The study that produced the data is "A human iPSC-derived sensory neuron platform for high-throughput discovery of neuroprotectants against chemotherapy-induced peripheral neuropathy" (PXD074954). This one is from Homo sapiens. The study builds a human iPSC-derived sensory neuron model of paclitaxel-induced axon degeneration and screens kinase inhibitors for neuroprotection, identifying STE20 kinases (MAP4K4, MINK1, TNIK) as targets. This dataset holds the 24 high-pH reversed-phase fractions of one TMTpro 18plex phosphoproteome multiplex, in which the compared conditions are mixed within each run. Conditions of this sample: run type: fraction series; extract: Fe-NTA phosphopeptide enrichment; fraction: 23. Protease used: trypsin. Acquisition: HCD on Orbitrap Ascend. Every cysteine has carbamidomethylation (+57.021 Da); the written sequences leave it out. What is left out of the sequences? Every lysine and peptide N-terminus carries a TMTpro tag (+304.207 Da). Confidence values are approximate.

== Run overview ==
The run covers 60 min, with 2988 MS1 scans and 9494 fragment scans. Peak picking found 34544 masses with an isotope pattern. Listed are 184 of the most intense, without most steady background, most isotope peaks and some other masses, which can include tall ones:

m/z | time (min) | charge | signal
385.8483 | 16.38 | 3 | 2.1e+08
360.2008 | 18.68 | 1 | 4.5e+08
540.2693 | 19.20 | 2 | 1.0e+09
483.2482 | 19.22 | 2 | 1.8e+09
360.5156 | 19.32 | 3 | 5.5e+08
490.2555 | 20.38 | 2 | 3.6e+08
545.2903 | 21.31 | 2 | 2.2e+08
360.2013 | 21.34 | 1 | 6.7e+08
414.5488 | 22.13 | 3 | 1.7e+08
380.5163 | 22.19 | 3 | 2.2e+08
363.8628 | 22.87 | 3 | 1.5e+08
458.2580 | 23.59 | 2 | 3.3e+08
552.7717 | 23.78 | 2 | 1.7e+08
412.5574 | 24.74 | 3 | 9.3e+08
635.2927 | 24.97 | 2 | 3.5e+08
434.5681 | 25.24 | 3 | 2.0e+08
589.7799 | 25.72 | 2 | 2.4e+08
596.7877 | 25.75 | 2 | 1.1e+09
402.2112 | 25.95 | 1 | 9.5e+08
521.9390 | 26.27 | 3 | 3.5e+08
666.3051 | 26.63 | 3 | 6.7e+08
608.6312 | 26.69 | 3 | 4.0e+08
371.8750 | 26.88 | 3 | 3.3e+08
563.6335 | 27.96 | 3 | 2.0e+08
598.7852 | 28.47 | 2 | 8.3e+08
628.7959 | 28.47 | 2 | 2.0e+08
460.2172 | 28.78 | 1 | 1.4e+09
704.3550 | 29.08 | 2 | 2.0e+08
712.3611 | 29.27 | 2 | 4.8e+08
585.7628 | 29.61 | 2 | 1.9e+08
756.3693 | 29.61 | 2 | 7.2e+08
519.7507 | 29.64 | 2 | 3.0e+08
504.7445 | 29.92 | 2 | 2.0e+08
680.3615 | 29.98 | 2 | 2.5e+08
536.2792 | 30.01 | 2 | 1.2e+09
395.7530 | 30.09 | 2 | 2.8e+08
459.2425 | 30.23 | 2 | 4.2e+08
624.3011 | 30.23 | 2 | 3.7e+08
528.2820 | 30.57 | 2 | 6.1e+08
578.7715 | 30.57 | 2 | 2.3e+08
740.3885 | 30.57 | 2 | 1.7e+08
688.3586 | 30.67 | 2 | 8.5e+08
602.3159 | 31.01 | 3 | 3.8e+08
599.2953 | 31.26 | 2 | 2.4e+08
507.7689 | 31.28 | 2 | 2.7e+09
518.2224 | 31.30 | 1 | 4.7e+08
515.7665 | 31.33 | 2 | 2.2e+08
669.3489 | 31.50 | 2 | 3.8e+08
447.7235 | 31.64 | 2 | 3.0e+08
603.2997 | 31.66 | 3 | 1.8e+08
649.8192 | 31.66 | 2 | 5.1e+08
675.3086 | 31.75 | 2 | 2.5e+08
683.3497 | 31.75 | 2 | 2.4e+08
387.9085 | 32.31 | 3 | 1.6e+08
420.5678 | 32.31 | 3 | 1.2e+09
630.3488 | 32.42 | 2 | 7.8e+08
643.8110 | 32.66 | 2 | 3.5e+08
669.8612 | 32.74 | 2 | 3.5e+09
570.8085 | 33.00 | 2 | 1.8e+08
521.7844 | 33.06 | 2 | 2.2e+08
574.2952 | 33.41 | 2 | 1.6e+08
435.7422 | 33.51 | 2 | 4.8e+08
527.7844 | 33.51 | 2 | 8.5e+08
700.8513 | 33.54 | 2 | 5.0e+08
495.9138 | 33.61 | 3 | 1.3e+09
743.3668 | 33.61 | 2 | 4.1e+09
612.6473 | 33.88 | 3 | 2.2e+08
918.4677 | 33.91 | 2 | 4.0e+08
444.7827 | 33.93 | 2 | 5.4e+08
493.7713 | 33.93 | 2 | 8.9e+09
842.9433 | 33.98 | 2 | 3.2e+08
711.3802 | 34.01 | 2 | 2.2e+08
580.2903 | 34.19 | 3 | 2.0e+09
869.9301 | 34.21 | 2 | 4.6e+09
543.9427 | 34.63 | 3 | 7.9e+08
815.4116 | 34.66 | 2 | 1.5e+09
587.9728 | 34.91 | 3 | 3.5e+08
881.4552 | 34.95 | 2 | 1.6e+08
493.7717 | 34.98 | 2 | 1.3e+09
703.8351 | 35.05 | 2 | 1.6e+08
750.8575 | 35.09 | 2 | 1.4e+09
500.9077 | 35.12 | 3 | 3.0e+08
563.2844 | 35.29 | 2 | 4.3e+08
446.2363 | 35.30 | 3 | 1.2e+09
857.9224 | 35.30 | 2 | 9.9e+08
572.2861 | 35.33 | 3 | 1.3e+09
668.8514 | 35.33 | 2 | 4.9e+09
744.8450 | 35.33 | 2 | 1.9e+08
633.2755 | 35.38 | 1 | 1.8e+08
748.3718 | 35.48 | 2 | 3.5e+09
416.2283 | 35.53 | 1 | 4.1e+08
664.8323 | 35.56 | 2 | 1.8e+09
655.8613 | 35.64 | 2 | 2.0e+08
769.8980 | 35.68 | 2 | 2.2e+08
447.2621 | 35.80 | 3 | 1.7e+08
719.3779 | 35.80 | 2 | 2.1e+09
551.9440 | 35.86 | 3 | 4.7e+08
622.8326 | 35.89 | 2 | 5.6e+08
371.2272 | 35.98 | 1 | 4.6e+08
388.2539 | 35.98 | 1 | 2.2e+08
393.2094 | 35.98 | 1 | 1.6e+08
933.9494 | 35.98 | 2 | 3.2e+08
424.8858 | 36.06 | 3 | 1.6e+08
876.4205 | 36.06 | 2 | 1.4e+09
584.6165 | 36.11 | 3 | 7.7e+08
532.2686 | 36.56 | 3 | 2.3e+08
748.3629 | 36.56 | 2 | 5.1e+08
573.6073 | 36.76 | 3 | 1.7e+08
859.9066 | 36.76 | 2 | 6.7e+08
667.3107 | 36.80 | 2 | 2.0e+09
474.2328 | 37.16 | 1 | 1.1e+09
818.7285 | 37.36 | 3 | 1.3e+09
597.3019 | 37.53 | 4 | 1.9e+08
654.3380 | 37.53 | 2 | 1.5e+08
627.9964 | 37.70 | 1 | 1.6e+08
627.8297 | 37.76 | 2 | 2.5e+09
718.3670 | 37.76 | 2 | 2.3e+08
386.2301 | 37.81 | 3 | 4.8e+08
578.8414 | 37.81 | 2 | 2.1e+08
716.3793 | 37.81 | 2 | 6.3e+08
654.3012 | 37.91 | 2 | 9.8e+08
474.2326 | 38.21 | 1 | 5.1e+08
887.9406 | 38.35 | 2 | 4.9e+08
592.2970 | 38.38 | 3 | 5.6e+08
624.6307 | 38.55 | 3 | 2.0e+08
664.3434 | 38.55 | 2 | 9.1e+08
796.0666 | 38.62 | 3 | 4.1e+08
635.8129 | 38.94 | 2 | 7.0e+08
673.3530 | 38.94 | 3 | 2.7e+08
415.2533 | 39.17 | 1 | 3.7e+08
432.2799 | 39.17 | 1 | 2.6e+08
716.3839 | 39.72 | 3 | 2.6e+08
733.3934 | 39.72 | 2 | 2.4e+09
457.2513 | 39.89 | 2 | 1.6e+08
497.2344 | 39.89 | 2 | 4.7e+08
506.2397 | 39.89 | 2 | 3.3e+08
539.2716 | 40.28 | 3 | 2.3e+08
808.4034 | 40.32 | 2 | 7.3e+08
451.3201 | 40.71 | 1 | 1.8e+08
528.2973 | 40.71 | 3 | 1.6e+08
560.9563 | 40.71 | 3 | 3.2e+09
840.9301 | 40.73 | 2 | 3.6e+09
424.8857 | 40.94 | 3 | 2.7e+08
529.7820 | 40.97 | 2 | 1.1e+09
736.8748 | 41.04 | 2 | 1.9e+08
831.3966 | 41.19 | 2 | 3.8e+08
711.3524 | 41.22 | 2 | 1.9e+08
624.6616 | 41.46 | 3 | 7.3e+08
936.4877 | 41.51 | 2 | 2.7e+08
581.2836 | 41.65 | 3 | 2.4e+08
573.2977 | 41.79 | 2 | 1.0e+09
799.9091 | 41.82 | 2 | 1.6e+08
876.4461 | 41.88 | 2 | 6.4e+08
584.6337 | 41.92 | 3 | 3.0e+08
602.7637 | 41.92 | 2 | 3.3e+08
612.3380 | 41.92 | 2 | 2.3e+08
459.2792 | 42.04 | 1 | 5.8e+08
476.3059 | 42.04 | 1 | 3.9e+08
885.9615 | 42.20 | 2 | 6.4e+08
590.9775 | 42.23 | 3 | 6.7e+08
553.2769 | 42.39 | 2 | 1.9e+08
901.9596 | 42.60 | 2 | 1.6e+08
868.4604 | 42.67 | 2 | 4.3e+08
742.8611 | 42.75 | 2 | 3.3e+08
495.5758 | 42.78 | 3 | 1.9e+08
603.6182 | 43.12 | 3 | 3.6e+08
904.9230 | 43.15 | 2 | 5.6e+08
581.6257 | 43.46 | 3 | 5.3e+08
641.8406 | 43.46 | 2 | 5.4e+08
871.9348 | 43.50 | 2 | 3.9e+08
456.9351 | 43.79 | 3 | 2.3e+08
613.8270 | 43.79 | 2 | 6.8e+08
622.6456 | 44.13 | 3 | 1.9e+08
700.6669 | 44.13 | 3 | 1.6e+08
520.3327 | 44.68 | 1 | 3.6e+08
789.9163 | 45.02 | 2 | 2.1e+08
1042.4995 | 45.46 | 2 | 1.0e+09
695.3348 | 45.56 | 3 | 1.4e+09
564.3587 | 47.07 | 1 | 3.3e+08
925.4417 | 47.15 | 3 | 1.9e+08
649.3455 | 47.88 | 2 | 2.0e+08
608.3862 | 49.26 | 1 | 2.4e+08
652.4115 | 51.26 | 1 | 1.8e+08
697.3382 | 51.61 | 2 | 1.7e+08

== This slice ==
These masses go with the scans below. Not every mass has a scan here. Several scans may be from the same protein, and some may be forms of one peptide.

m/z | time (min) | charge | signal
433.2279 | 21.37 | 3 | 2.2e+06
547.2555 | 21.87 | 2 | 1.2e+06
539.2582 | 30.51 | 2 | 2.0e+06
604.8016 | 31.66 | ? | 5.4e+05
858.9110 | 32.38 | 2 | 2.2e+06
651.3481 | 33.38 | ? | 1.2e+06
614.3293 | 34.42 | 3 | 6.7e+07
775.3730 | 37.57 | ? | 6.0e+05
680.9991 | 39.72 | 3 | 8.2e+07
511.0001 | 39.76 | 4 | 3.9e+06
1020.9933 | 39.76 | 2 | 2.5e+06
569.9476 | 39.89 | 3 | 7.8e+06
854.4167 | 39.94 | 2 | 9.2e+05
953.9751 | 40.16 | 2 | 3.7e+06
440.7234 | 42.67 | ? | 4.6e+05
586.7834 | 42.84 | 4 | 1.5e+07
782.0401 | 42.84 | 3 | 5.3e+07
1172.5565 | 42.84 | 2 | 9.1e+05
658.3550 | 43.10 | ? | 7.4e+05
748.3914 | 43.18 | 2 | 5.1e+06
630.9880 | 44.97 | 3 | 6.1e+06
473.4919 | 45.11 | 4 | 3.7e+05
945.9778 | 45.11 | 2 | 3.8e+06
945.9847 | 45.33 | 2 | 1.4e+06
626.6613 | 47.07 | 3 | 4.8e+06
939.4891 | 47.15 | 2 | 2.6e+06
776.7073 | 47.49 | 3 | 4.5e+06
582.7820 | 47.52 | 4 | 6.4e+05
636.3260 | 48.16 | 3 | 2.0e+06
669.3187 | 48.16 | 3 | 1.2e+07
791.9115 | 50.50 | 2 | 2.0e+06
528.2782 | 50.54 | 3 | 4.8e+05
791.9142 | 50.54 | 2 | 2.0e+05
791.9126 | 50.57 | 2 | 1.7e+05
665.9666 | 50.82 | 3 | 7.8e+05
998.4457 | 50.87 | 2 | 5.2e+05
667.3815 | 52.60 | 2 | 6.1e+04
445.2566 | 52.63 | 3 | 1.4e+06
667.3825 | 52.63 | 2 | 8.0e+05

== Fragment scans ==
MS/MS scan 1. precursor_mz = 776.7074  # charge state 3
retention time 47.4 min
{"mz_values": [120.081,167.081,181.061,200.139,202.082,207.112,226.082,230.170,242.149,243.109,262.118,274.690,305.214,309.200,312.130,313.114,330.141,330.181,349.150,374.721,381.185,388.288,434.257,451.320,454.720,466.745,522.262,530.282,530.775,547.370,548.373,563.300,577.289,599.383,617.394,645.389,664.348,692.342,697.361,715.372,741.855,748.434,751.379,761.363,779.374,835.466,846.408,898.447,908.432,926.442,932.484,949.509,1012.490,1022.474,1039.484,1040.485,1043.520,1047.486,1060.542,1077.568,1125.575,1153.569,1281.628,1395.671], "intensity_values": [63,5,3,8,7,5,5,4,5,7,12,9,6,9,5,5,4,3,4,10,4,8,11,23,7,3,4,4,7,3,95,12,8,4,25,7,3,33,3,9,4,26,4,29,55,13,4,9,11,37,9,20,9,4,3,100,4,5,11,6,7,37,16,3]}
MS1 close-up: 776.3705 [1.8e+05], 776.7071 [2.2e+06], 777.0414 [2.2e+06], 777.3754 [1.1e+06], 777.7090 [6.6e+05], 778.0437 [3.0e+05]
First choice: EEESFNIQNSMS(+79.97)PK
Match confidence: near certain, 99%
Identified fragments: {"120.081": "imm. F", "202.082": "int. NS", "242.149": "int. IQ", "243.109": "int. QN", "262.118": "int. FN", "274.690": "y2^2", "305.214": "intact tag", "309.200": "y3-98^2", "312.130": "int. QNS-18", "330.141": "int. QNS", "349.150": "int. SFN", "374.721": "y4-98^2", "434.257": "b1", "451.320": "y1", "548.373": "y2", "563.300": "b2", "617.394": "y3-98", "664.348": "a3", "692.342": "b3", "697.361": "y3-18", "715.372": "y3", "748.434": "y4-98", "751.379": "a4", "761.363": "b4-18", "779.374": "b4", "835.466": "y5-98", "846.408": "y4", "898.447": "a5", "908.432": "b5-18", "926.442": "b5", "949.509": "y6-98", "1012.490": "a6", "1022.474": "b6-18", "1040.485": "b6", "1047.486": "y6", "1077.568": "y7-98", "1125.575": "a7", "1153.569": "b7", "1281.628": "b8", "1395.671": "b9"}

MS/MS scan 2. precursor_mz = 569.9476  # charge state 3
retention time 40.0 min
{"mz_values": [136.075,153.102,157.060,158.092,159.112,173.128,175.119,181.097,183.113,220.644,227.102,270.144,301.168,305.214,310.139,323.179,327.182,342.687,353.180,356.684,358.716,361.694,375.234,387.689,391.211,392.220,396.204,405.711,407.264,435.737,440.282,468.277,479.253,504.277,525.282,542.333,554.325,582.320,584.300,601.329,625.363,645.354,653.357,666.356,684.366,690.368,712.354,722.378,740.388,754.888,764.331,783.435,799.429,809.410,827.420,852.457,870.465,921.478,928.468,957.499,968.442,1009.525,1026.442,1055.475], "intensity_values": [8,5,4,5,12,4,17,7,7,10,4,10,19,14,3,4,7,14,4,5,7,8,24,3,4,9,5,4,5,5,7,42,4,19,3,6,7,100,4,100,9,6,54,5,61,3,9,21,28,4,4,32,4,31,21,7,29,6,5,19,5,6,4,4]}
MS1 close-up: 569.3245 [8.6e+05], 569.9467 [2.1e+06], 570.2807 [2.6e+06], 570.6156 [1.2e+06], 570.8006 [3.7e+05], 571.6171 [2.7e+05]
First choice: YNASSVT(+79.97)PESLR
Match confidence: near certain, 99%
Identified fragments: {"136.075": "imm. Y", "158.092": "y1-17", "175.119": "y1", "227.102": "int. PE", "301.168": "y5^2", "305.214": "intact tag", "342.687": "y6-98^2", "375.234": "y3", "392.220": "y7-98^2", "435.737": "y8-98^2", "440.282": "a1", "468.277": "b1", "479.253": "y9-98^2", "504.277": "y4", "554.325": "a2", "582.320": "b2", "584.300": "y5-17", "601.329": "y5", "625.363": "a3", "653.357": "b3", "684.366": "y6-98", "722.378": "b4-18", "740.388": "b4", "764.331": "y6-18", "783.435": "y7-98", "799.429": "a5", "809.410": "b5-18", "827.420": "b5", "870.465": "y8-98", "957.499": "y9-98", "968.442": "y8", "1009.525": "b7-98", "1055.475": "y9"}

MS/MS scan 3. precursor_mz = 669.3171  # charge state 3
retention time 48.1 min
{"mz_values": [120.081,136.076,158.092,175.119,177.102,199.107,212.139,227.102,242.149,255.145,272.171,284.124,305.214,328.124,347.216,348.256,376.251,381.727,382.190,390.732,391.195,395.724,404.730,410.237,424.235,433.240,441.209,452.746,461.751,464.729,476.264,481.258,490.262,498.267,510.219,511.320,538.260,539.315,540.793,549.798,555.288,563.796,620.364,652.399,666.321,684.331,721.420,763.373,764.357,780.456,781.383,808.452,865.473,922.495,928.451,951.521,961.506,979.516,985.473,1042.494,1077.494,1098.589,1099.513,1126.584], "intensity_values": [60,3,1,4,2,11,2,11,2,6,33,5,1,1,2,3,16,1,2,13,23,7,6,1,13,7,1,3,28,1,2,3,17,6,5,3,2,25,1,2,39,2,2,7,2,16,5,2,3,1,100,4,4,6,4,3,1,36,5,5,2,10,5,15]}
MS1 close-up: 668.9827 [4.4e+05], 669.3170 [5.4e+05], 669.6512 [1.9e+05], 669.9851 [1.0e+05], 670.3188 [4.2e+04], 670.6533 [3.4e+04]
First choice: AYLS(+79.97)SGGGFPEGPEPR selected as M+1
Match confidence: likely, 75%
Alternative assignments: AYLSS(+79.97)GGGFPEGPEPR selected as M+1, long shot, 25%
Identified fragments for the leading candidate: {"120.081": "imm. F", "136.076": "imm. Y", "158.092": "y1-17", "175.119": "y1", "199.107": "int. PE-28", "227.102": "int. PE", "255.145": "y2-17", "272.171": "y2", "284.124": "int. PEG", "305.214": "intact tag", "348.256": "a1", "376.251": "b1", "382.190": "y7-18^2", "391.195": "y7^2", "464.729": "y8^2", "498.267": "y4", "510.219": "int. PEGPE", "511.320": "a2", "538.260": "y5-17", "539.315": "b2", "555.288": "y5", "652.399": "b3", "666.321": "y6-18", "684.331": "y6", "721.420": "b4-98", "763.373": "y7-18", "764.357": "y7-17", "781.383": "y7", "808.452": "b5-98", "865.473": "b6-98", "922.495": "b7-98", "928.451": "y8", "979.516": "b8-98", "985.473": "y9", "1042.494": "y10", "1077.494": "b8", "1099.513": "y11", "1126.584": "b9-98"}

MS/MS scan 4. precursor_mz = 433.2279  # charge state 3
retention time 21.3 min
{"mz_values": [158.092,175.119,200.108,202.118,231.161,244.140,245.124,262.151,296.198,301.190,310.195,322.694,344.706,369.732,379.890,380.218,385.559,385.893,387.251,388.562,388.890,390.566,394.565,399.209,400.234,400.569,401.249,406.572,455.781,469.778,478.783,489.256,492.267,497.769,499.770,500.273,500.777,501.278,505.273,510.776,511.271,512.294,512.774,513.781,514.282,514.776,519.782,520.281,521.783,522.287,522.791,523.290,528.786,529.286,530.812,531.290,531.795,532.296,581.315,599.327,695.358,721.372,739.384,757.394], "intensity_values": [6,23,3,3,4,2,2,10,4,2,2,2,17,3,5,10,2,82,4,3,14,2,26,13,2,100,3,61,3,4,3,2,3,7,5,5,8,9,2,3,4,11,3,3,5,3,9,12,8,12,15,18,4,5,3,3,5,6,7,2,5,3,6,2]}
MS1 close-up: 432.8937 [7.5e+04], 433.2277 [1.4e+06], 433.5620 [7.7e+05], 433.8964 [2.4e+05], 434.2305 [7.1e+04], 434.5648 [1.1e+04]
First choice: RGTS(+79.97)LHSR
Match confidence: toss-up, 55%
Alternative assignments: RGT(+79.97)SLHSR, toss-up, 40%
Identified fragments for the leading candidate: {"158.092": "y1-17", "175.119": "y1", "200.108": "y3^2", "231.161": "b1^2", "244.140": "y2-18", "245.124": "y2-17", "262.151": "y2", "301.190": "b3-18^2", "310.195": "b3^2", "344.706": "b4-98^2", "399.209": "y3", "400.569": "p-98^3", "401.249": "b5-98^2", "469.778": "b6-98^2", "512.294": "y4", "581.315": "y5-98", "739.384": "y7-98"}

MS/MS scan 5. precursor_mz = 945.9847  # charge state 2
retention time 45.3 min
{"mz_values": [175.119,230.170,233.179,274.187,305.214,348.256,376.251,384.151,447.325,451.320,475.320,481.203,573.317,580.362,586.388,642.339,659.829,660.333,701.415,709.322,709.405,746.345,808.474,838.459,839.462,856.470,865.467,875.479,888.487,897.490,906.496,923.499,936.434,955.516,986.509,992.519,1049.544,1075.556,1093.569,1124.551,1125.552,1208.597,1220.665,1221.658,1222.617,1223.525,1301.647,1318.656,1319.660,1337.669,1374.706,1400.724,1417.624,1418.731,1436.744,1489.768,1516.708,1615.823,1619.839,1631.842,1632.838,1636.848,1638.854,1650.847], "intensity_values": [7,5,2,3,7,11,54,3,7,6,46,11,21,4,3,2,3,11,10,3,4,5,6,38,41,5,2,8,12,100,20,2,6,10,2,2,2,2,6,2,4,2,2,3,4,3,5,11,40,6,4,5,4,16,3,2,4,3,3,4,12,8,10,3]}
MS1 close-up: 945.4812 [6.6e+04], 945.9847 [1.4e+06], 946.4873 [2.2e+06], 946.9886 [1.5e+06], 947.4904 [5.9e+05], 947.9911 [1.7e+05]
First choice: AVPPGNDPVS(+79.97)PAMVR
Match confidence: very likely, 90%
Identified fragments: {"175.119": "y1", "274.187": "y2", "305.214": "intact tag", "348.256": "a1", "376.251": "b1", "384.151": "int. PGND", "447.325": "a2", "475.320": "b2", "481.203": "int. PPGND", "573.317": "y5", "642.339": "y6-98", "659.829": "y13-98^2", "838.459": "y8-98", "839.462": "y8-98 13C", "936.434": "y8", "955.516": "b7", "1124.551": "y11-98", "1220.665": "b10-98", "1221.658": "b10-98 13C"}

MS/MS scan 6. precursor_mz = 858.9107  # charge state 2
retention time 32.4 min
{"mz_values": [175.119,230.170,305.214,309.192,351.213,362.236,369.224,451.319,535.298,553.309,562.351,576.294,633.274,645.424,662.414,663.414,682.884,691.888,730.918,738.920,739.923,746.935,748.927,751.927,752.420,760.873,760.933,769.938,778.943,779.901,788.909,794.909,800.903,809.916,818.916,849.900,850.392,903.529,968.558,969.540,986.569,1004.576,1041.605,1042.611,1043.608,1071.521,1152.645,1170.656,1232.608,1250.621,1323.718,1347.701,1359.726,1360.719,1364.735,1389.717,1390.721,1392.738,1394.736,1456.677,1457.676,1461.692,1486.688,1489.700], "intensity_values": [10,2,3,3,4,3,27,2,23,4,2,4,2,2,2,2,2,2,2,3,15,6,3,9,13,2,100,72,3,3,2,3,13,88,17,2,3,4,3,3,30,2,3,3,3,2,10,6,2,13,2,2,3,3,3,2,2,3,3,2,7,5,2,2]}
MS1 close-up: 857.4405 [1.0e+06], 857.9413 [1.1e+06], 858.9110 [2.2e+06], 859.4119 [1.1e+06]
First choice: GLSGQRT(+79.97)PS(+79.97)PPR
Match confidence: near certain, 99%
Identified fragments: {"175.119": "y1", "305.214": "intact tag", "351.213": "y3-18", "362.236": "b1", "369.224": "y3", "535.298": "y5-98", "562.351": "b3", "633.274": "y5", "809.916": "p-98^2", "849.900": "p-18^2", "850.392": "p-17^2", "903.529": "b6", "986.569": "b7-98", "1250.621": "b9-98"}

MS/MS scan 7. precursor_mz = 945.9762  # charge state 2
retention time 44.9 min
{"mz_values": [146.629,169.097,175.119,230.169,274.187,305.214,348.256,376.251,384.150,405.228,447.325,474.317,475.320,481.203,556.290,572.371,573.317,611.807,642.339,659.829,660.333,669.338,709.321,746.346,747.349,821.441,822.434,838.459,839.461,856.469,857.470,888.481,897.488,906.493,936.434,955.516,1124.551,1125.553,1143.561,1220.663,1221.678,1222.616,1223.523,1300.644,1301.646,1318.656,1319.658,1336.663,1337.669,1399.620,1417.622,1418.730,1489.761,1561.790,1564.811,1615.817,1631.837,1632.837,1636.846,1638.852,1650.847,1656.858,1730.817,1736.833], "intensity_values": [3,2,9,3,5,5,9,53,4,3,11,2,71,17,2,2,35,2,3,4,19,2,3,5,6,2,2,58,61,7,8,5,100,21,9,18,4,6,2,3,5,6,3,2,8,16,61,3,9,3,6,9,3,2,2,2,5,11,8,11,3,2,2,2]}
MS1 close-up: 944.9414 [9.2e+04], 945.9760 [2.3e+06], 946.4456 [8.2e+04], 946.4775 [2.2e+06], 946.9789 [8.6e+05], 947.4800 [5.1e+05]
The same precursor as scan 5 and at about the same time. Shared peaks include that scan's b1, b2, b7, y1, y2, y5 and y8.
First choice: AVPPGNDPVS(+79.97)PAMVR
Match confidence: near certain, 99%
Identified fragments: {"169.097": "int. PA", "175.119": "y1", "274.187": "y2", "305.214": "intact tag", "348.256": "a1", "376.251": "b1", "384.150": "int. PGND", "405.228": "y3", "447.325": "a2", "475.320": "b2", "481.203": "int. PPGND", "556.290": "y5-17", "572.371": "b3", "573.317": "y5", "642.339": "y6-98", "659.829": "y13-98^2", "838.459": "y8-98", "839.461": "y8-98 13C", "936.434": "y8", "955.516": "b7", "1124.551": "y11-98", "1220.663": "b10-98"}

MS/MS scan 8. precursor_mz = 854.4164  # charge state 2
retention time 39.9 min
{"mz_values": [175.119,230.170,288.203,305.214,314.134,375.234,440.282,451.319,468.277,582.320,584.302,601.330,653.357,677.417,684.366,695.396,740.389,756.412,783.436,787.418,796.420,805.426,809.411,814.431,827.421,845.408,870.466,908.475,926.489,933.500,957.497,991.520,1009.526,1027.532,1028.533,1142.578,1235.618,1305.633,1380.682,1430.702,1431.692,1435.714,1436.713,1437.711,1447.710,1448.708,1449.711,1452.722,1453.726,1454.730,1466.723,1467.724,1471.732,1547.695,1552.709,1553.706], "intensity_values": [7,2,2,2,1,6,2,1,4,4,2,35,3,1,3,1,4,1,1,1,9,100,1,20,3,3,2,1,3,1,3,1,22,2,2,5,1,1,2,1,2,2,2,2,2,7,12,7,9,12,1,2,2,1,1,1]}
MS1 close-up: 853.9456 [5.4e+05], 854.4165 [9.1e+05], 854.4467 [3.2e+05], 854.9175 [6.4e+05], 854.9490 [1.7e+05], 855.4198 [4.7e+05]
Same neutral mass as scan 2, at another charge and at about the same time. The peaks in common include scan 2's b1, b2, b3, b4, b5, y1, y3 and y5.
First choice: YNASSVT(+79.97)PESLR
Match confidence: near certain, 99%
Identified fragments: {"175.119": "y1", "288.203": "y2", "305.214": "intact tag", "314.134": "int. PES", "375.234": "y3", "440.282": "a1", "468.277": "b1", "582.320": "b2", "584.302": "y5-17", "601.330": "y5", "653.357": "b3", "684.366": "y6-98", "740.389": "b4", "783.436": "y7-98", "805.426": "p-98^2", "809.411": "b5-18", "827.421": "b5", "845.408": "p-18^2", "870.466": "y8-98", "908.475": "b6-18", "926.489": "b6", "957.497": "y9-98", "1009.526": "b7-98", "1028.533": "y10-98", "1142.578": "y11-98", "1235.618": "b9-98"}

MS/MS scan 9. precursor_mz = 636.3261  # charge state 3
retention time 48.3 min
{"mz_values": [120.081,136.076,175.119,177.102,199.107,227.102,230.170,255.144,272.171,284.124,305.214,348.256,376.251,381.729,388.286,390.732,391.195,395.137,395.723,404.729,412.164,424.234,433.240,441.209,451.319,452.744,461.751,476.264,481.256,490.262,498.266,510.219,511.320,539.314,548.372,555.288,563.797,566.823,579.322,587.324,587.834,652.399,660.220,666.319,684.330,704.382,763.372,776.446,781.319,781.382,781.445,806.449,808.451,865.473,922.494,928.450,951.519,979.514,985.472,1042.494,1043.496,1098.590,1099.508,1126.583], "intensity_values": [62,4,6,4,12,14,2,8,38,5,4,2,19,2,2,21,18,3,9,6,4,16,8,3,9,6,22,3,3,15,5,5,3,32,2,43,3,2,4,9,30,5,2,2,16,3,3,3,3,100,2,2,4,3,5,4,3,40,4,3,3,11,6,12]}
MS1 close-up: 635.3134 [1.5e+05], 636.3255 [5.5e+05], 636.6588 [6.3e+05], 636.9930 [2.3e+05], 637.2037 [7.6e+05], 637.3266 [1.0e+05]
First choice: AYLS(-18.01)SGGGFPEGPEPR
Match confidence: toss-up, 50%
Alternative assignments: AYLSS(-18.01)GGGFPEGPEPR, toss-up, 40%
Identified fragments for the leading candidate: {"120.081": "imm. F", "136.076": "imm. Y", "175.119": "y1", "199.107": "int. PE-28", "227.102": "int. PE", "255.144": "y2-17", "272.171": "y2", "284.124": "int. PEG", "305.214": "intact tag", "348.256": "a1", "376.251": "b1", "391.195": "y7^2", "498.266": "y4", "510.219": "int. PEGPE", "511.320": "a2", "539.314": "b2", "555.288": "y5", "652.399": "b3", "666.319": "y6-18", "684.330": "y6", "763.372": "y7-18", "781.382": "y7", "808.451": "b5", "865.473": "b6", "922.494": "b7", "928.450": "y8", "951.519": "a8", "979.514": "b8", "985.472": "y9", "1042.494": "y10", "1043.496": "y10 13C", "1098.590": "a9", "1099.508": "y11", "1126.583": "b9"}

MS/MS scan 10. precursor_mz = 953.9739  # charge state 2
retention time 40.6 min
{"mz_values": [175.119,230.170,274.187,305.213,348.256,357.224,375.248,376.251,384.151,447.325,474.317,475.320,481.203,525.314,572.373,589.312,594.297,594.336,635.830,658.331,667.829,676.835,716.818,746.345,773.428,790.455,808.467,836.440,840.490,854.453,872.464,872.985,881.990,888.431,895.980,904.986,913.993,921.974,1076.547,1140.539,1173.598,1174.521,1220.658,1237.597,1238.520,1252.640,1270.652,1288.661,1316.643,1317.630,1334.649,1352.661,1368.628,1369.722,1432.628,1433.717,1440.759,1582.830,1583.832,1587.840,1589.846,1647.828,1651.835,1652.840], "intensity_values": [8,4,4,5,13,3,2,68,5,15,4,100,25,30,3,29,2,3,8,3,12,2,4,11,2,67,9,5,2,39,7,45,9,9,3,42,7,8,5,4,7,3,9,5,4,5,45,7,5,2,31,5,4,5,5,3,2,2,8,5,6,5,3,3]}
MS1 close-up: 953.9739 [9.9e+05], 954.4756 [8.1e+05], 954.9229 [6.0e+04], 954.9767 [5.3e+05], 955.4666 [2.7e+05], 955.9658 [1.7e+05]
Against scan 5, the neutral mass is about 15.98 Da heavier. The peaks in common include scan 5's b1, b2, y1 and y2.
First choice: AVPPGNDPVS(+79.97)PAM(+15.99)VR
Match confidence: near certain, 99%
Identified fragments: {"175.119": "y1", "274.187": "y2", "305.213": "intact tag", "348.256": "a1", "357.224": "y3-64", "376.251": "b1", "384.151": "int. PGND", "447.325": "a2", "475.320": "b2", "481.203": "int. PPGND", "525.314": "y5-64", "572.373": "b3", "589.312": "y5", "658.331": "y6-98", "667.829": "y13-98^2", "716.818": "y13^2", "840.490": "b6", "854.453": "y8-98", "888.431": "y8-64", "904.986": "p-98^2", "921.974": "p-64^2", "1140.539": "y11-98", "1174.521": "y11-64", "1220.658": "b10-98", "1237.597": "y12-98", "1238.520": "y11", "1334.649": "y13-98", "1368.628": "y13-64", "1432.628": "y13", "1433.717": "y14-98"}

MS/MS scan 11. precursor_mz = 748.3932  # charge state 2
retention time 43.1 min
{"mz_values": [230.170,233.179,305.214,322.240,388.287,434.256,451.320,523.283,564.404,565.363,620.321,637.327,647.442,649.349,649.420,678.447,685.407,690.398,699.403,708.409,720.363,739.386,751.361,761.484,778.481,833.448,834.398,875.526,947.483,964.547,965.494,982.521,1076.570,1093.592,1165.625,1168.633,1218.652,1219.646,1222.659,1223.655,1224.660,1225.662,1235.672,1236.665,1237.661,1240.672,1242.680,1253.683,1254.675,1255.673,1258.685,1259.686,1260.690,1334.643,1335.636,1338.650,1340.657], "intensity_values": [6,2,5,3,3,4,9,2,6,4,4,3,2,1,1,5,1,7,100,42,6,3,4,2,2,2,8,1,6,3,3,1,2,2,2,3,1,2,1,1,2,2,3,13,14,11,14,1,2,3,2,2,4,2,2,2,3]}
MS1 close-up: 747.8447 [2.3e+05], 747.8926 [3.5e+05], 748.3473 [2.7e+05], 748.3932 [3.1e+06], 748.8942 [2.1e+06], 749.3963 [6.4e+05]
First choice: EGEMT(+79.97)LK
Match confidence: likely, 70%
Identified fragments: {"305.214": "intact tag", "434.256": "b1", "451.320": "y1", "564.404": "y2", "620.321": "b3", "647.442": "y3-98", "699.403": "p-98^2", "739.386": "p-18^2", "751.361": "b4", "778.481": "y4-98", "834.398": "b5-98", "947.483": "b6-98", "964.547": "y6-98"}

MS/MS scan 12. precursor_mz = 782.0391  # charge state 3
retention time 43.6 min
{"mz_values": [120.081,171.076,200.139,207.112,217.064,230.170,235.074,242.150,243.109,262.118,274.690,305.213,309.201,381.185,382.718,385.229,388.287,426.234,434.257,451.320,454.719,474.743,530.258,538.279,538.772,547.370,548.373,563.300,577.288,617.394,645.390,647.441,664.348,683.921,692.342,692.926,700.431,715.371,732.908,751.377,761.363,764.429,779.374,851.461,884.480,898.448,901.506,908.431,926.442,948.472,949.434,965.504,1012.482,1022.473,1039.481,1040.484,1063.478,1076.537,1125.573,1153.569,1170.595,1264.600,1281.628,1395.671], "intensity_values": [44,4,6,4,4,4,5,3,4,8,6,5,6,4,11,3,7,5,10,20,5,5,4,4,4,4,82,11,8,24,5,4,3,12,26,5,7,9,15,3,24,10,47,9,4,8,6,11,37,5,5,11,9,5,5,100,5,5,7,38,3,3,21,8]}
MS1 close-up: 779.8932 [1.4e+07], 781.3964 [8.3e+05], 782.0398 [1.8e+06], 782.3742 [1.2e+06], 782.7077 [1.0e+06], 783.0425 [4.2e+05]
Relative to scan 1, this peptide measures about 16.00 Da heavier. The peaks in common include that scan's b6, b7, b8, b9, y1, y2, y2^2 and y3. Shifted by that mass: scan 1's y6 to 1063.478.
First choice: EEESFNIQNSM(+15.99)S(+79.97)PK
Match confidence: near certain, 99%
Identified fragments: {"120.081": "imm. F", "217.064": "int. SM(+15.99)-18", "235.074": "int. SM(+15.99)", "242.150": "int. IQ", "243.109": "int. QN", "262.118": "int. FN", "274.690": "y2^2", "305.213": "intact tag", "309.201": "y3-98^2", "382.718": "y4-98^2", "426.234": "y5-98^2", "434.257": "b1", "451.320": "y1", "548.373": "y2", "563.300": "b2", "617.394": "y3-98", "664.348": "a3", "692.342": "b3", "715.371": "y3", "751.377": "a4", "761.363": "b4-18", "764.429": "y4-98", "779.374": "b4", "851.461": "y5-98", "898.448": "a5", "908.431": "b5-18", "926.442": "b5", "949.434": "y5", "965.504": "y6-98", "1022.473": "b6-18", "1040.484": "b6", "1063.478": "y6", "1125.573": "a7", "1153.569": "b7", "1264.600": "b8-17", "1281.628": "b8", "1395.671": "b9"}

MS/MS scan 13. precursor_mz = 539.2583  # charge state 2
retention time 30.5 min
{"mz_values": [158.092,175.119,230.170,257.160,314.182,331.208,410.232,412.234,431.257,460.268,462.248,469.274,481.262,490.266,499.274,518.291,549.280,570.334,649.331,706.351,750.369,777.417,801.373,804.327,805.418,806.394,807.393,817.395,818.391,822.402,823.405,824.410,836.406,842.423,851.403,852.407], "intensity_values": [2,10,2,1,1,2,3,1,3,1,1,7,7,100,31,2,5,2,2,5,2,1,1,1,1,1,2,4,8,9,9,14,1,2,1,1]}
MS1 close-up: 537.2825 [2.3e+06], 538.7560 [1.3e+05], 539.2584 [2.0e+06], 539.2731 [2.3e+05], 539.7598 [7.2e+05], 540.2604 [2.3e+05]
First choice: GS(+79.97)SMGVR
Match confidence: near certain, 98%
Identified fragments: {"158.092": "y1-17", "175.119": "y1", "257.160": "y2-17", "314.182": "y3-17", "331.208": "y3", "431.257": "b2-98", "462.248": "y4", "490.266": "p-98^2", "518.291": "b3-98", "549.280": "y5", "649.331": "b4-98", "706.351": "b5-98", "804.327": "b5", "805.418": "b6-98"}

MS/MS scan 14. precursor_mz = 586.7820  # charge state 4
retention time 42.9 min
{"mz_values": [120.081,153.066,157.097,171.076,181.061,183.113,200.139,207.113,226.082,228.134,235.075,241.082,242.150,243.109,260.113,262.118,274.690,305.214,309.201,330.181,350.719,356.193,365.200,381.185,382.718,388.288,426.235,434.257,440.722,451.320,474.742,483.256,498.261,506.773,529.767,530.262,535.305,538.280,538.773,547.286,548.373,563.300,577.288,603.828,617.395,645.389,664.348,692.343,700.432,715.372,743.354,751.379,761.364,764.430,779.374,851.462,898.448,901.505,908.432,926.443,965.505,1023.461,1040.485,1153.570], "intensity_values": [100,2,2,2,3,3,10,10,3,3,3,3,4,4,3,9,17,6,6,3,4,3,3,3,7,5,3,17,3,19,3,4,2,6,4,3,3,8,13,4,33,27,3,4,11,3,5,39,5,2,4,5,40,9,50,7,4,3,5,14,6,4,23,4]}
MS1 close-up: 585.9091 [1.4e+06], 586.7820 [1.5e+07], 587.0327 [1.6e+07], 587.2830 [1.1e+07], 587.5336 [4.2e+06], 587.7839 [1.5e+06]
The same neutral mass as scan 12, in a different charge state. The peaks in common include that scan's b4, b5, b6, b7, y1, y2, y2^2 and y3.
First choice: EEESFNIQNSM(+15.99)S(+79.97)PK
Match confidence: near certain, 99%
Identified fragments: {"120.081": "imm. F", "200.139": "int. NI-28", "228.134": "int. NI", "235.075": "int. SM(+15.99)", "242.150": "int. IQ", "243.109": "int. QN", "262.118": "int. FN", "274.690": "y2^2", "305.214": "intact tag", "309.201": "y3-98^2", "356.193": "int. NIQ", "382.718": "y4-98^2", "426.235": "y5-98^2", "434.257": "b1", "451.320": "y1", "483.256": "y6-98^2", "535.305": "a2", "547.286": "y7-98^2", "548.373": "y2", "563.300": "b2", "603.828": "y8-98^2", "617.395": "y3-98", "664.348": "a3", "692.343": "b3", "715.372": "y3", "751.379": "a4", "761.364": "b4-18", "764.430": "y4-98", "779.374": "b4", "851.462": "y5-98", "898.448": "a5", "908.432": "b5-18", "926.443": "b5", "965.505": "y6-98", "1023.461": "b6-17", "1040.485": "b6", "1153.570": "b7"}

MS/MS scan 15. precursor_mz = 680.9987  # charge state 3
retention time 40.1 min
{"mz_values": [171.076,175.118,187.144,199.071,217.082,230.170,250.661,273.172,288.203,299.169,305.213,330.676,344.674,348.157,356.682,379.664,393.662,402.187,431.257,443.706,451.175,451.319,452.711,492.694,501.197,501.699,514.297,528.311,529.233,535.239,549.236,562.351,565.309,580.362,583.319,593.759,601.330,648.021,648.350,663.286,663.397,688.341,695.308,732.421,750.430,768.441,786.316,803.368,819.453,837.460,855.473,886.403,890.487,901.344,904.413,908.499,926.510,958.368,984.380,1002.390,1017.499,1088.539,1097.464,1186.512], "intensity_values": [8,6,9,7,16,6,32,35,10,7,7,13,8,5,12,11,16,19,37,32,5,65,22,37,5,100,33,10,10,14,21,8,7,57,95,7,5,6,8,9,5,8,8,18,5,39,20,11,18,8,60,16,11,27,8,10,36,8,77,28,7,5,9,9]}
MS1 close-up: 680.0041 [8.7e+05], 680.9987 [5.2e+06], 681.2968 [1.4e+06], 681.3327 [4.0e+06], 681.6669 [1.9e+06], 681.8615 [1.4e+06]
First choice: GS(+79.97)PCDTLASSTEK
Match confidence: near certain, 99%
Identified fragments: {"199.071": "int. DT-18", "217.082": "int. DT", "305.213": "intact tag", "431.257": "b2-98", "451.319": "y1", "528.311": "b3-98", "529.233": "b2", "562.351": "y2-18", "580.362": "y2", "663.397": "y3-18", "688.341": "b4-98", "750.430": "y4-18", "768.441": "y4", "786.316": "b4", "803.368": "b5-98", "837.460": "y5-18", "855.473": "y5", "901.344": "b5", "904.413": "b6-98", "908.499": "y6-18", "926.510": "y6", "984.380": "b6-18", "1002.390": "b6", "1017.499": "b7-98", "1088.539": "b8-98", "1097.464": "b7-18", "1186.512": "b8"}

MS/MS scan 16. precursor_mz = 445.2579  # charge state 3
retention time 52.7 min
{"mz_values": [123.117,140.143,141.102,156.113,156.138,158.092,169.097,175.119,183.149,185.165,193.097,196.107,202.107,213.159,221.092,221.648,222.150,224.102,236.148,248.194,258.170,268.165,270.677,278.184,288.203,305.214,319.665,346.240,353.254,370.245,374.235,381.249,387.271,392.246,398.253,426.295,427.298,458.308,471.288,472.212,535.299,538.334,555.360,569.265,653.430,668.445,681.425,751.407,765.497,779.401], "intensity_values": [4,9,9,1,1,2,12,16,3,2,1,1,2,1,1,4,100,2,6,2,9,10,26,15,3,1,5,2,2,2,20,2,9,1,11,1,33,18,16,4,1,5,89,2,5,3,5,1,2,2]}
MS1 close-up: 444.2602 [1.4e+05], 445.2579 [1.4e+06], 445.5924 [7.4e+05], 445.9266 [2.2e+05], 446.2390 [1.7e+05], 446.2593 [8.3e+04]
First choice: S(+79.97)PPLPAVIR
Match confidence: near certain, 99%
Identified fragments: {"158.092": "y1-17", "175.119": "y1", "268.165": "int. PAV", "278.184": "y5^2", "288.203": "y2", "305.214": "intact tag", "370.245": "y3-17", "381.249": "int. LPAV", "387.271": "y3", "458.308": "y4", "471.288": "b2-98", "472.212": "b1", "538.334": "y5-17", "555.360": "y5", "569.265": "b2", "668.445": "y6", "681.425": "b4-98", "751.407": "a4", "765.497": "y7", "779.401": "b4"}

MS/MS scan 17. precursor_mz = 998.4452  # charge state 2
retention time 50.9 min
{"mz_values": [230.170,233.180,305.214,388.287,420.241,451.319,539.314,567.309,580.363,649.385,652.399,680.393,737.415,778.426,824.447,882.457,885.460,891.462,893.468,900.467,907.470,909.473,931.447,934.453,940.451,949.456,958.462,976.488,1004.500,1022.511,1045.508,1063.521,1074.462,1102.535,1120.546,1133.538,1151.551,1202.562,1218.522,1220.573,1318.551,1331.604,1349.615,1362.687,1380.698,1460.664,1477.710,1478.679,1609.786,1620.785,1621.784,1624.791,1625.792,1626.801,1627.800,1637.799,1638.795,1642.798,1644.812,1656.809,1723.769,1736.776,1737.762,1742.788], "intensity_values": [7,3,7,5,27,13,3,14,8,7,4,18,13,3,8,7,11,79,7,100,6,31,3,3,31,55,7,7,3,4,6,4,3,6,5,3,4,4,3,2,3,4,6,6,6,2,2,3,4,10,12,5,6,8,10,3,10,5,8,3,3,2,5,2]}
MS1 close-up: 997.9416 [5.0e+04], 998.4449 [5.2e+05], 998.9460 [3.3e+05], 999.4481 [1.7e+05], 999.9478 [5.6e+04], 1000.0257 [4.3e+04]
First choice: DFLGSS(+79.97)EES(+79.97)EK
Match confidence: near certain, 98%
Identified fragments: {"305.214": "intact tag", "420.241": "b1", "451.319": "y1", "539.314": "a2", "567.309": "b2", "580.363": "y2", "649.385": "y3-98", "652.399": "a3", "680.393": "b3", "737.415": "b4", "778.426": "y4-98", "824.447": "b5", "893.468": "b6-98", "907.470": "y5-98", "949.456": "p-98^2", "1022.511": "b7-98", "1074.462": "y6-98", "1151.551": "b8-98", "1218.522": "y8-98", "1318.551": "b9-98", "1331.604": "y9-98", "1478.679": "y10-98"}

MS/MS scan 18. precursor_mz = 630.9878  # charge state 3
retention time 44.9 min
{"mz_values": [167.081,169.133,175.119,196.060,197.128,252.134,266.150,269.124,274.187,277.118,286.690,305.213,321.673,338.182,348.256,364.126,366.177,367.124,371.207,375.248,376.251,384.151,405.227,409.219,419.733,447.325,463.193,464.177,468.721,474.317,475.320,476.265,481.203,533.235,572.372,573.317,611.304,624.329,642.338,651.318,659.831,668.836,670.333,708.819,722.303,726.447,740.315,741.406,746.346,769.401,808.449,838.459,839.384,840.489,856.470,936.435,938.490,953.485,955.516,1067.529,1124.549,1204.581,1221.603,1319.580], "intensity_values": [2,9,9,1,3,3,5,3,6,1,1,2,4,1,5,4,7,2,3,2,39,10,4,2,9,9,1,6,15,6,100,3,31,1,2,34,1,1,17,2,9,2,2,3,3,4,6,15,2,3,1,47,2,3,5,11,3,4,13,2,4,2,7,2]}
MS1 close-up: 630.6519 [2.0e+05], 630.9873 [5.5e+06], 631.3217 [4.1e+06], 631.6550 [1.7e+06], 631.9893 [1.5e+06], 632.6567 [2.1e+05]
Same neutral mass as scan 7, at another charge and at about the same time. Shared peaks include scan 7's b2, b3, b7, y1, y2, y3, y5 and y8.
First choice: AVPPGNDPVS(+79.97)PAMVR
Match confidence: near certain, 99%
Identified fragments: {"169.133": "int. VP-28", "175.119": "y1", "197.128": "int. VP", "252.134": "int. PPG", "269.124": "int. PGN", "274.187": "y2", "305.213": "intact tag", "321.673": "y6-98^2", "348.256": "a1", "364.126": "int. PVS(+79.97)", "366.177": "int. PPGN", "371.207": "y7-98^2", "376.251": "b1", "384.151": "int. PGND", "405.227": "y3", "419.733": "y8-98^2", "447.325": "a2", "468.721": "y8^2", "475.320": "b2", "476.265": "y4", "481.203": "int. PPGND", "572.372": "b3", "573.317": "y5", "611.304": "y12-98^2", "642.338": "y6-98", "659.831": "y13-98^2", "708.819": "y13^2", "722.303": "y6-18", "726.447": "b5", "740.315": "y6", "741.406": "y7-98", "838.459": "y8-98", "839.384": "y7", "840.489": "b6", "936.435": "y8", "938.490": "b7-17", "953.485": "y9-98", "955.516": "b7", "1067.529": "y10-98", "1124.549": "y11-98", "1221.603": "y12-98", "1319.580": "y12"}

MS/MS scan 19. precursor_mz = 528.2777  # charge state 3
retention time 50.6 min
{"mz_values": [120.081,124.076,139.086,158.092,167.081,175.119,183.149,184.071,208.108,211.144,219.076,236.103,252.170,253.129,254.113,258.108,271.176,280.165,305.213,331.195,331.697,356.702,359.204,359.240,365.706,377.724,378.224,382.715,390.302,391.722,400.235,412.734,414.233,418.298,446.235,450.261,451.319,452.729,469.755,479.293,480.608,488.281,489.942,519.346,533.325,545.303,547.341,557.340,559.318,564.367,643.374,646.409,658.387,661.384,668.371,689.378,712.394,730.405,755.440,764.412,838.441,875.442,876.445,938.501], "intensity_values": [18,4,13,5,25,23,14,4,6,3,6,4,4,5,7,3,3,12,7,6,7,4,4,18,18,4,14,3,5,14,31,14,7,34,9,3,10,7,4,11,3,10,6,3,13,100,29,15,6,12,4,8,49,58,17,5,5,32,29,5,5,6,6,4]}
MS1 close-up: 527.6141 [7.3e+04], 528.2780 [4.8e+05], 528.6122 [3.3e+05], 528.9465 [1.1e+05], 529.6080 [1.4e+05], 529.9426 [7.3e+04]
First choice: LENS(+79.97)PLGEALR
Match confidence: near certain, 99%
Identified fragments: {"158.092": "y1-17", "175.119": "y1", "183.149": "int. PL-28", "211.144": "int. PL", "258.108": "int. GEA", "271.176": "y2-17", "305.213": "intact tag", "359.240": "y3", "378.224": "y7^2", "390.302": "a1", "412.734": "y8-98^2", "418.298": "b1", "469.755": "y9-98^2", "488.281": "y4", "519.346": "a2", "545.303": "y5", "547.341": "b2", "643.374": "b3-18", "658.387": "y6", "661.384": "b3", "730.405": "b4-98", "755.440": "y7", "938.501": "y9-98"}

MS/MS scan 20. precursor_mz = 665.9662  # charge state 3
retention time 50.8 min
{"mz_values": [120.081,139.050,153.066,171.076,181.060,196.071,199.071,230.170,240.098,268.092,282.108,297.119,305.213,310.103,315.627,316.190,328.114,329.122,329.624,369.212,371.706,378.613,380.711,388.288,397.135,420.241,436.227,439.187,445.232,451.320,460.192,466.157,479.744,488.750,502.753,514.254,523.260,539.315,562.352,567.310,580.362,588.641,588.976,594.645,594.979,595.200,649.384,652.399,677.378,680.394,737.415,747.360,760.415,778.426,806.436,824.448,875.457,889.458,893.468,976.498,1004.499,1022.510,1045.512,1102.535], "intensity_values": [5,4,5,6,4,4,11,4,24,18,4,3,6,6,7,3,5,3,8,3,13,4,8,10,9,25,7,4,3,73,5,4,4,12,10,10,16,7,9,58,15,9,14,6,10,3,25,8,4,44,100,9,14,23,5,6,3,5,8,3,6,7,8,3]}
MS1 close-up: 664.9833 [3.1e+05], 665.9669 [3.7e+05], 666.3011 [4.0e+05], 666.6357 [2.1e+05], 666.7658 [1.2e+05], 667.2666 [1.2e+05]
The same neutral mass as scan 17, at another charge and at about the same time. Shared peaks include that scan's b1, b2, b3, b4, b5, y1 and y2.
First choice: DFLGSS(+79.97)EES(+79.97)EK
Match confidence: very likely, 95%
Identified fragments: {"120.081": "imm. F", "305.213": "intact tag", "420.241": "b1", "451.320": "y1", "539.315": "a2", "562.352": "y2-18", "567.310": "b2", "580.362": "y2", "649.384": "y3-98", "652.399": "a3", "680.394": "b3", "737.415": "b4", "747.360": "y3", "778.426": "y4-98", "806.436": "b5-18", "824.448": "b5", "893.468": "b6-98", "1022.510": "b7-98"}

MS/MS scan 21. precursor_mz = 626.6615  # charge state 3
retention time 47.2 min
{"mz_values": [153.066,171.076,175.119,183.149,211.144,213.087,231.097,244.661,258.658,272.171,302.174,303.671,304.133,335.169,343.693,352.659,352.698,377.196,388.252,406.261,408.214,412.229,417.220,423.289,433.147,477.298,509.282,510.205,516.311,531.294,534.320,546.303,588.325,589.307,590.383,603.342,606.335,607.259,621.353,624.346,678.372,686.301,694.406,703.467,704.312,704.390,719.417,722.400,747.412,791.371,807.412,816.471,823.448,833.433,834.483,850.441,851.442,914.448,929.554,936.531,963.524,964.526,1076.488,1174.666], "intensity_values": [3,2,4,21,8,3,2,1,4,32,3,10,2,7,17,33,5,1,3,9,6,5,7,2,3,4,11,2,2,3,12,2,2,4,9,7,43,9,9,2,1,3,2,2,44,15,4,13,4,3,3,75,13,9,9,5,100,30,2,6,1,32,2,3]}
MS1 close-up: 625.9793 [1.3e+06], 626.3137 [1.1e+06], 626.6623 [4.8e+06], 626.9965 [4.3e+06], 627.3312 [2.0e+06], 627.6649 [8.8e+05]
First choice: TQSTEIPLPPAS(+79.97)PR
Match confidence: near certain, 99%
Identified fragments: {"175.119": "y1", "183.149": "int. IP-28", "211.144": "int. IP", "213.087": "int. TE-18", "231.097": "int. TE", "272.171": "y2", "303.671": "y6-98^2", "304.133": "y5^2", "352.659": "y6^2", "406.261": "b1", "412.229": "y4-98", "433.147": "int. PPAS(+79.97)", "509.282": "y5-98", "510.205": "y4", "516.311": "b2-18", "534.320": "b2", "603.342": "b3-18", "606.335": "y6-98", "607.259": "y5", "621.353": "b3", "686.301": "y6-18", "694.406": "a4", "704.312": "y6", "704.390": "b4-18", "719.417": "y7-98", "722.400": "b4", "816.471": "y8-98", "823.448": "a5", "833.433": "b5-18", "851.442": "b5", "914.448": "y8", "929.554": "y9-98", "936.531": "a6", "964.526": "b6", "1174.666": "b8"}

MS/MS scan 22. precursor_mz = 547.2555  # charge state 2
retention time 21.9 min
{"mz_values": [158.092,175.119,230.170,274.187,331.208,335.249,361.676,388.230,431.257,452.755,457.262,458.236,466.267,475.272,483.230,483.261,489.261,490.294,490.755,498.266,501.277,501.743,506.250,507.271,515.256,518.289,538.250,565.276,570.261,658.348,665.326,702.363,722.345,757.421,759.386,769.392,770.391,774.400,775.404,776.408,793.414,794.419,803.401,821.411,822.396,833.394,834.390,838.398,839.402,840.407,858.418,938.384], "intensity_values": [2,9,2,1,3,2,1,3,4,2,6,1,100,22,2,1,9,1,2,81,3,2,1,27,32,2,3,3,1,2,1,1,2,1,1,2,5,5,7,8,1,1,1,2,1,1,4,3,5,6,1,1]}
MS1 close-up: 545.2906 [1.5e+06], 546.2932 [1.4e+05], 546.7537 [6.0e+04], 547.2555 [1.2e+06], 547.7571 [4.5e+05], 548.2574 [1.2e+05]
Relative to scan 13, the neutral mass is about 15.99 Da heavier. Recurring here: that scan's y1 and y3. Moved by the same mass: that scan's y5 to 565.276.
First choice: GS(+79.97)SM(+15.99)GVR
Match confidence: near certain, 98%
Identified fragments: {"158.092": "y1-17", "175.119": "y1", "274.187": "y2", "331.208": "y3", "431.257": "b2-98", "498.266": "p-98^2", "501.277": "y5-64", "515.256": "p-64^2", "518.289": "b3-98", "538.250": "p-18^2", "565.276": "y5", "665.326": "b4-98", "722.345": "b5-98", "821.411": "b6-98"}

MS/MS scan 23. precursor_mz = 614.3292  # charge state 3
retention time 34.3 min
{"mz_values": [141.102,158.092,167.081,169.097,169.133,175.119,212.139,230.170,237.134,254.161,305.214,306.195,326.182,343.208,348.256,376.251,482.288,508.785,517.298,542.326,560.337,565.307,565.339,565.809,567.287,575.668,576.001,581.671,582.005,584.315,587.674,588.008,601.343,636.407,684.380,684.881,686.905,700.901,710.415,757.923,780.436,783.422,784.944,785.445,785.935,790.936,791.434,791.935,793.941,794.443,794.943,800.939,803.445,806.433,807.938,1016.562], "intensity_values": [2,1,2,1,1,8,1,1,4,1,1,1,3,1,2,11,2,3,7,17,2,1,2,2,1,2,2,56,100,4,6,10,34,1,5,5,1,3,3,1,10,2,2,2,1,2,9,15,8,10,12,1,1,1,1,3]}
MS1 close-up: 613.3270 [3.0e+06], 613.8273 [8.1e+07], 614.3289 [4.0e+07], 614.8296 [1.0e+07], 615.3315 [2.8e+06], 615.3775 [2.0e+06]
First choice: APS(+79.97)PAPRPVPGSPAR
Match confidence: near certain, 99%
Identified fragments: {"141.102": "int. PA-28", "158.092": "y1-17", "169.097": "int. PA", "175.119": "y1", "254.161": "int. PR", "305.214": "intact tag", "326.182": "y3-17", "343.208": "y3", "348.256": "a1", "376.251": "b1", "482.288": "b7-98^2", "508.785": "y10-17^2", "517.298": "y10^2", "542.326": "b3-98", "567.287": "y6-17", "581.671": "p-98^3", "582.005": "p-98^3 13C", "584.315": "y6", "601.343": "y12^2", "684.380": "y14-98^2", "684.881": "y14-98^2 13C", "700.901": "b12-98^2", "710.415": "b5-98", "780.436": "y8", "784.944": "b14-98^2", "785.445": "b14-98^2 13C", "1016.562": "y10-17"}

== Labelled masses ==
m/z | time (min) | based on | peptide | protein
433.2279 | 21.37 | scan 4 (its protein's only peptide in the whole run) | RGTS(+79.97)LHSR (site uncertain) | TMCC1 (rests on one peptide)
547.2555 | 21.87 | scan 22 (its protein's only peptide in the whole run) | GS(+79.97)SM(+15.99)GVR | TAOK1 (rests on one peptide)
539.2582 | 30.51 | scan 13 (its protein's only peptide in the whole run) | GS(+79.97)SMGVR | TAOK1 (rests on one peptide)
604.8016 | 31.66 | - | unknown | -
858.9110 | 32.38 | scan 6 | GLSGQRT(+79.97)PS(+79.97)PPR | CROCC
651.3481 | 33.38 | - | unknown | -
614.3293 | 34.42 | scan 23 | APS(+79.97)PAPRPVPGSPAR | CROCC
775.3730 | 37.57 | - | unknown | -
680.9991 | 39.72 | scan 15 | GS(+79.97)PCDTLASSTEK | NCOA1
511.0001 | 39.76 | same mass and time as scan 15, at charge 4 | GS(+79.97)PCDTLASSTEK | NCOA1
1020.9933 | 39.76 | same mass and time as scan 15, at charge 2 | GS(+79.97)PCDTLASSTEK | NCOA1
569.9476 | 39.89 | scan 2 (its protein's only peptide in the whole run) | YNASSVT(+79.97)PESLR | ATP7A (rests on one peptide)
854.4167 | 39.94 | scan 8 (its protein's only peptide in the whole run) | YNASSVT(+79.97)PESLR | ATP7A (rests on one peptide)
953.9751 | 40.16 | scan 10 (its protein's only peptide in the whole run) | AVPPGNDPVS(+79.97)PAM(+15.99)VR | USP19 (rests on one peptide)
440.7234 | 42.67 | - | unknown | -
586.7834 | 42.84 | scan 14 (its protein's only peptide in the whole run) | EEESFNIQNSM(+15.99)S(+79.97)PK | CSPG5 (rests on one peptide)
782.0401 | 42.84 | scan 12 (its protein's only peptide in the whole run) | EEESFNIQNSM(+15.99)S(+79.97)PK | CSPG5 (rests on one peptide)
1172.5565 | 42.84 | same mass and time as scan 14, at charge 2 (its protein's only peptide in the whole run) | EEESFNIQNSM(+15.99)S(+79.97)PK | CSPG5 (rests on one peptide)
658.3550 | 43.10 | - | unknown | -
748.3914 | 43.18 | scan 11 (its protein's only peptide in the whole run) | EGEMT(+79.97)LK (uncertain) | PSMA4, if the peptide is right (rests on one peptide)
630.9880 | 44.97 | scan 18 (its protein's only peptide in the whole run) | AVPPGNDPVS(+79.97)PAMVR | USP19 (rests on one peptide)
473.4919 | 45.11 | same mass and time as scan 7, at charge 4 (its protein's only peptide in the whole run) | AVPPGNDPVS(+79.97)PAMVR | USP19 (rests on one peptide)
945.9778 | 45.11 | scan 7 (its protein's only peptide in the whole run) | AVPPGNDPVS(+79.97)PAMVR | USP19 (rests on one peptide)
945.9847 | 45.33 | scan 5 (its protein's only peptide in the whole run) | AVPPGNDPVS(+79.97)PAMVR | USP19 (rests on one peptide)
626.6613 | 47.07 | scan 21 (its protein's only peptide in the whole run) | TQSTEIPLPPAS(+79.97)PR | WNK3 (rests on one peptide)
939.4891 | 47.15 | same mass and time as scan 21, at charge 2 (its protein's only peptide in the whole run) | TQSTEIPLPPAS(+79.97)PR | WNK3 (rests on one peptide)
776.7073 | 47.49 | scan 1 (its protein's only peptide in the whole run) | EEESFNIQNSMS(+79.97)PK | CSPG5 (rests on one peptide)
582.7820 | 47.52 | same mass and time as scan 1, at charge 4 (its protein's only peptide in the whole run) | EEESFNIQNSMS(+79.97)PK | CSPG5 (rests on one peptide)
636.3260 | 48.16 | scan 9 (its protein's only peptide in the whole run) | AYLS(-18.01)SGGGFPEGPEPR (site uncertain) | ARVCF (rests on one peptide)
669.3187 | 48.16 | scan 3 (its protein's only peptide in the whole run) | AYLS(+79.97)SGGGFPEGPEPR selected as M+1 (site uncertain) | ARVCF (rests on one peptide)
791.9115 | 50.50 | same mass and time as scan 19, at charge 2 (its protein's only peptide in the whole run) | LENS(+79.97)PLGEALR | OCIAD1 (rests on one peptide)
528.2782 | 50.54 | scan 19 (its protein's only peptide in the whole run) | LENS(+79.97)PLGEALR | OCIAD1 (rests on one peptide)
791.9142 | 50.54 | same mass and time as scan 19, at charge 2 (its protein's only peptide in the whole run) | LENS(+79.97)PLGEALR | OCIAD1 (rests on one peptide)
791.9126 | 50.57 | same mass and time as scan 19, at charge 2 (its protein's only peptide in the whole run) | LENS(+79.97)PLGEALR | OCIAD1 (rests on one peptide)
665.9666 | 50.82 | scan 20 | DFLGSS(+79.97)EES(+79.97)EK | LLGL1
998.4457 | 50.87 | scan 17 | DFLGSS(+79.97)EES(+79.97)EK | LLGL1
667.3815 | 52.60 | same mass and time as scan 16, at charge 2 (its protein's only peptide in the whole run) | S(+79.97)PPLPAVIR | MORC2 (rests on one peptide)
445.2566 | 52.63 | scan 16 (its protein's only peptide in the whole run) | S(+79.97)PPLPAVIR | MORC2 (rests on one peptide)
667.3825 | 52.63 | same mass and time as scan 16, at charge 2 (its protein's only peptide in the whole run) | S(+79.97)PPLPAVIR | MORC2 (rests on one peptide)

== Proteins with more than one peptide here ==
- Scans 6 and 23: 2 peptides of Rootletin (CROCC, Q5TZA2). These scans cover residues 486-497 and 1449-1463 of its 2017 residues.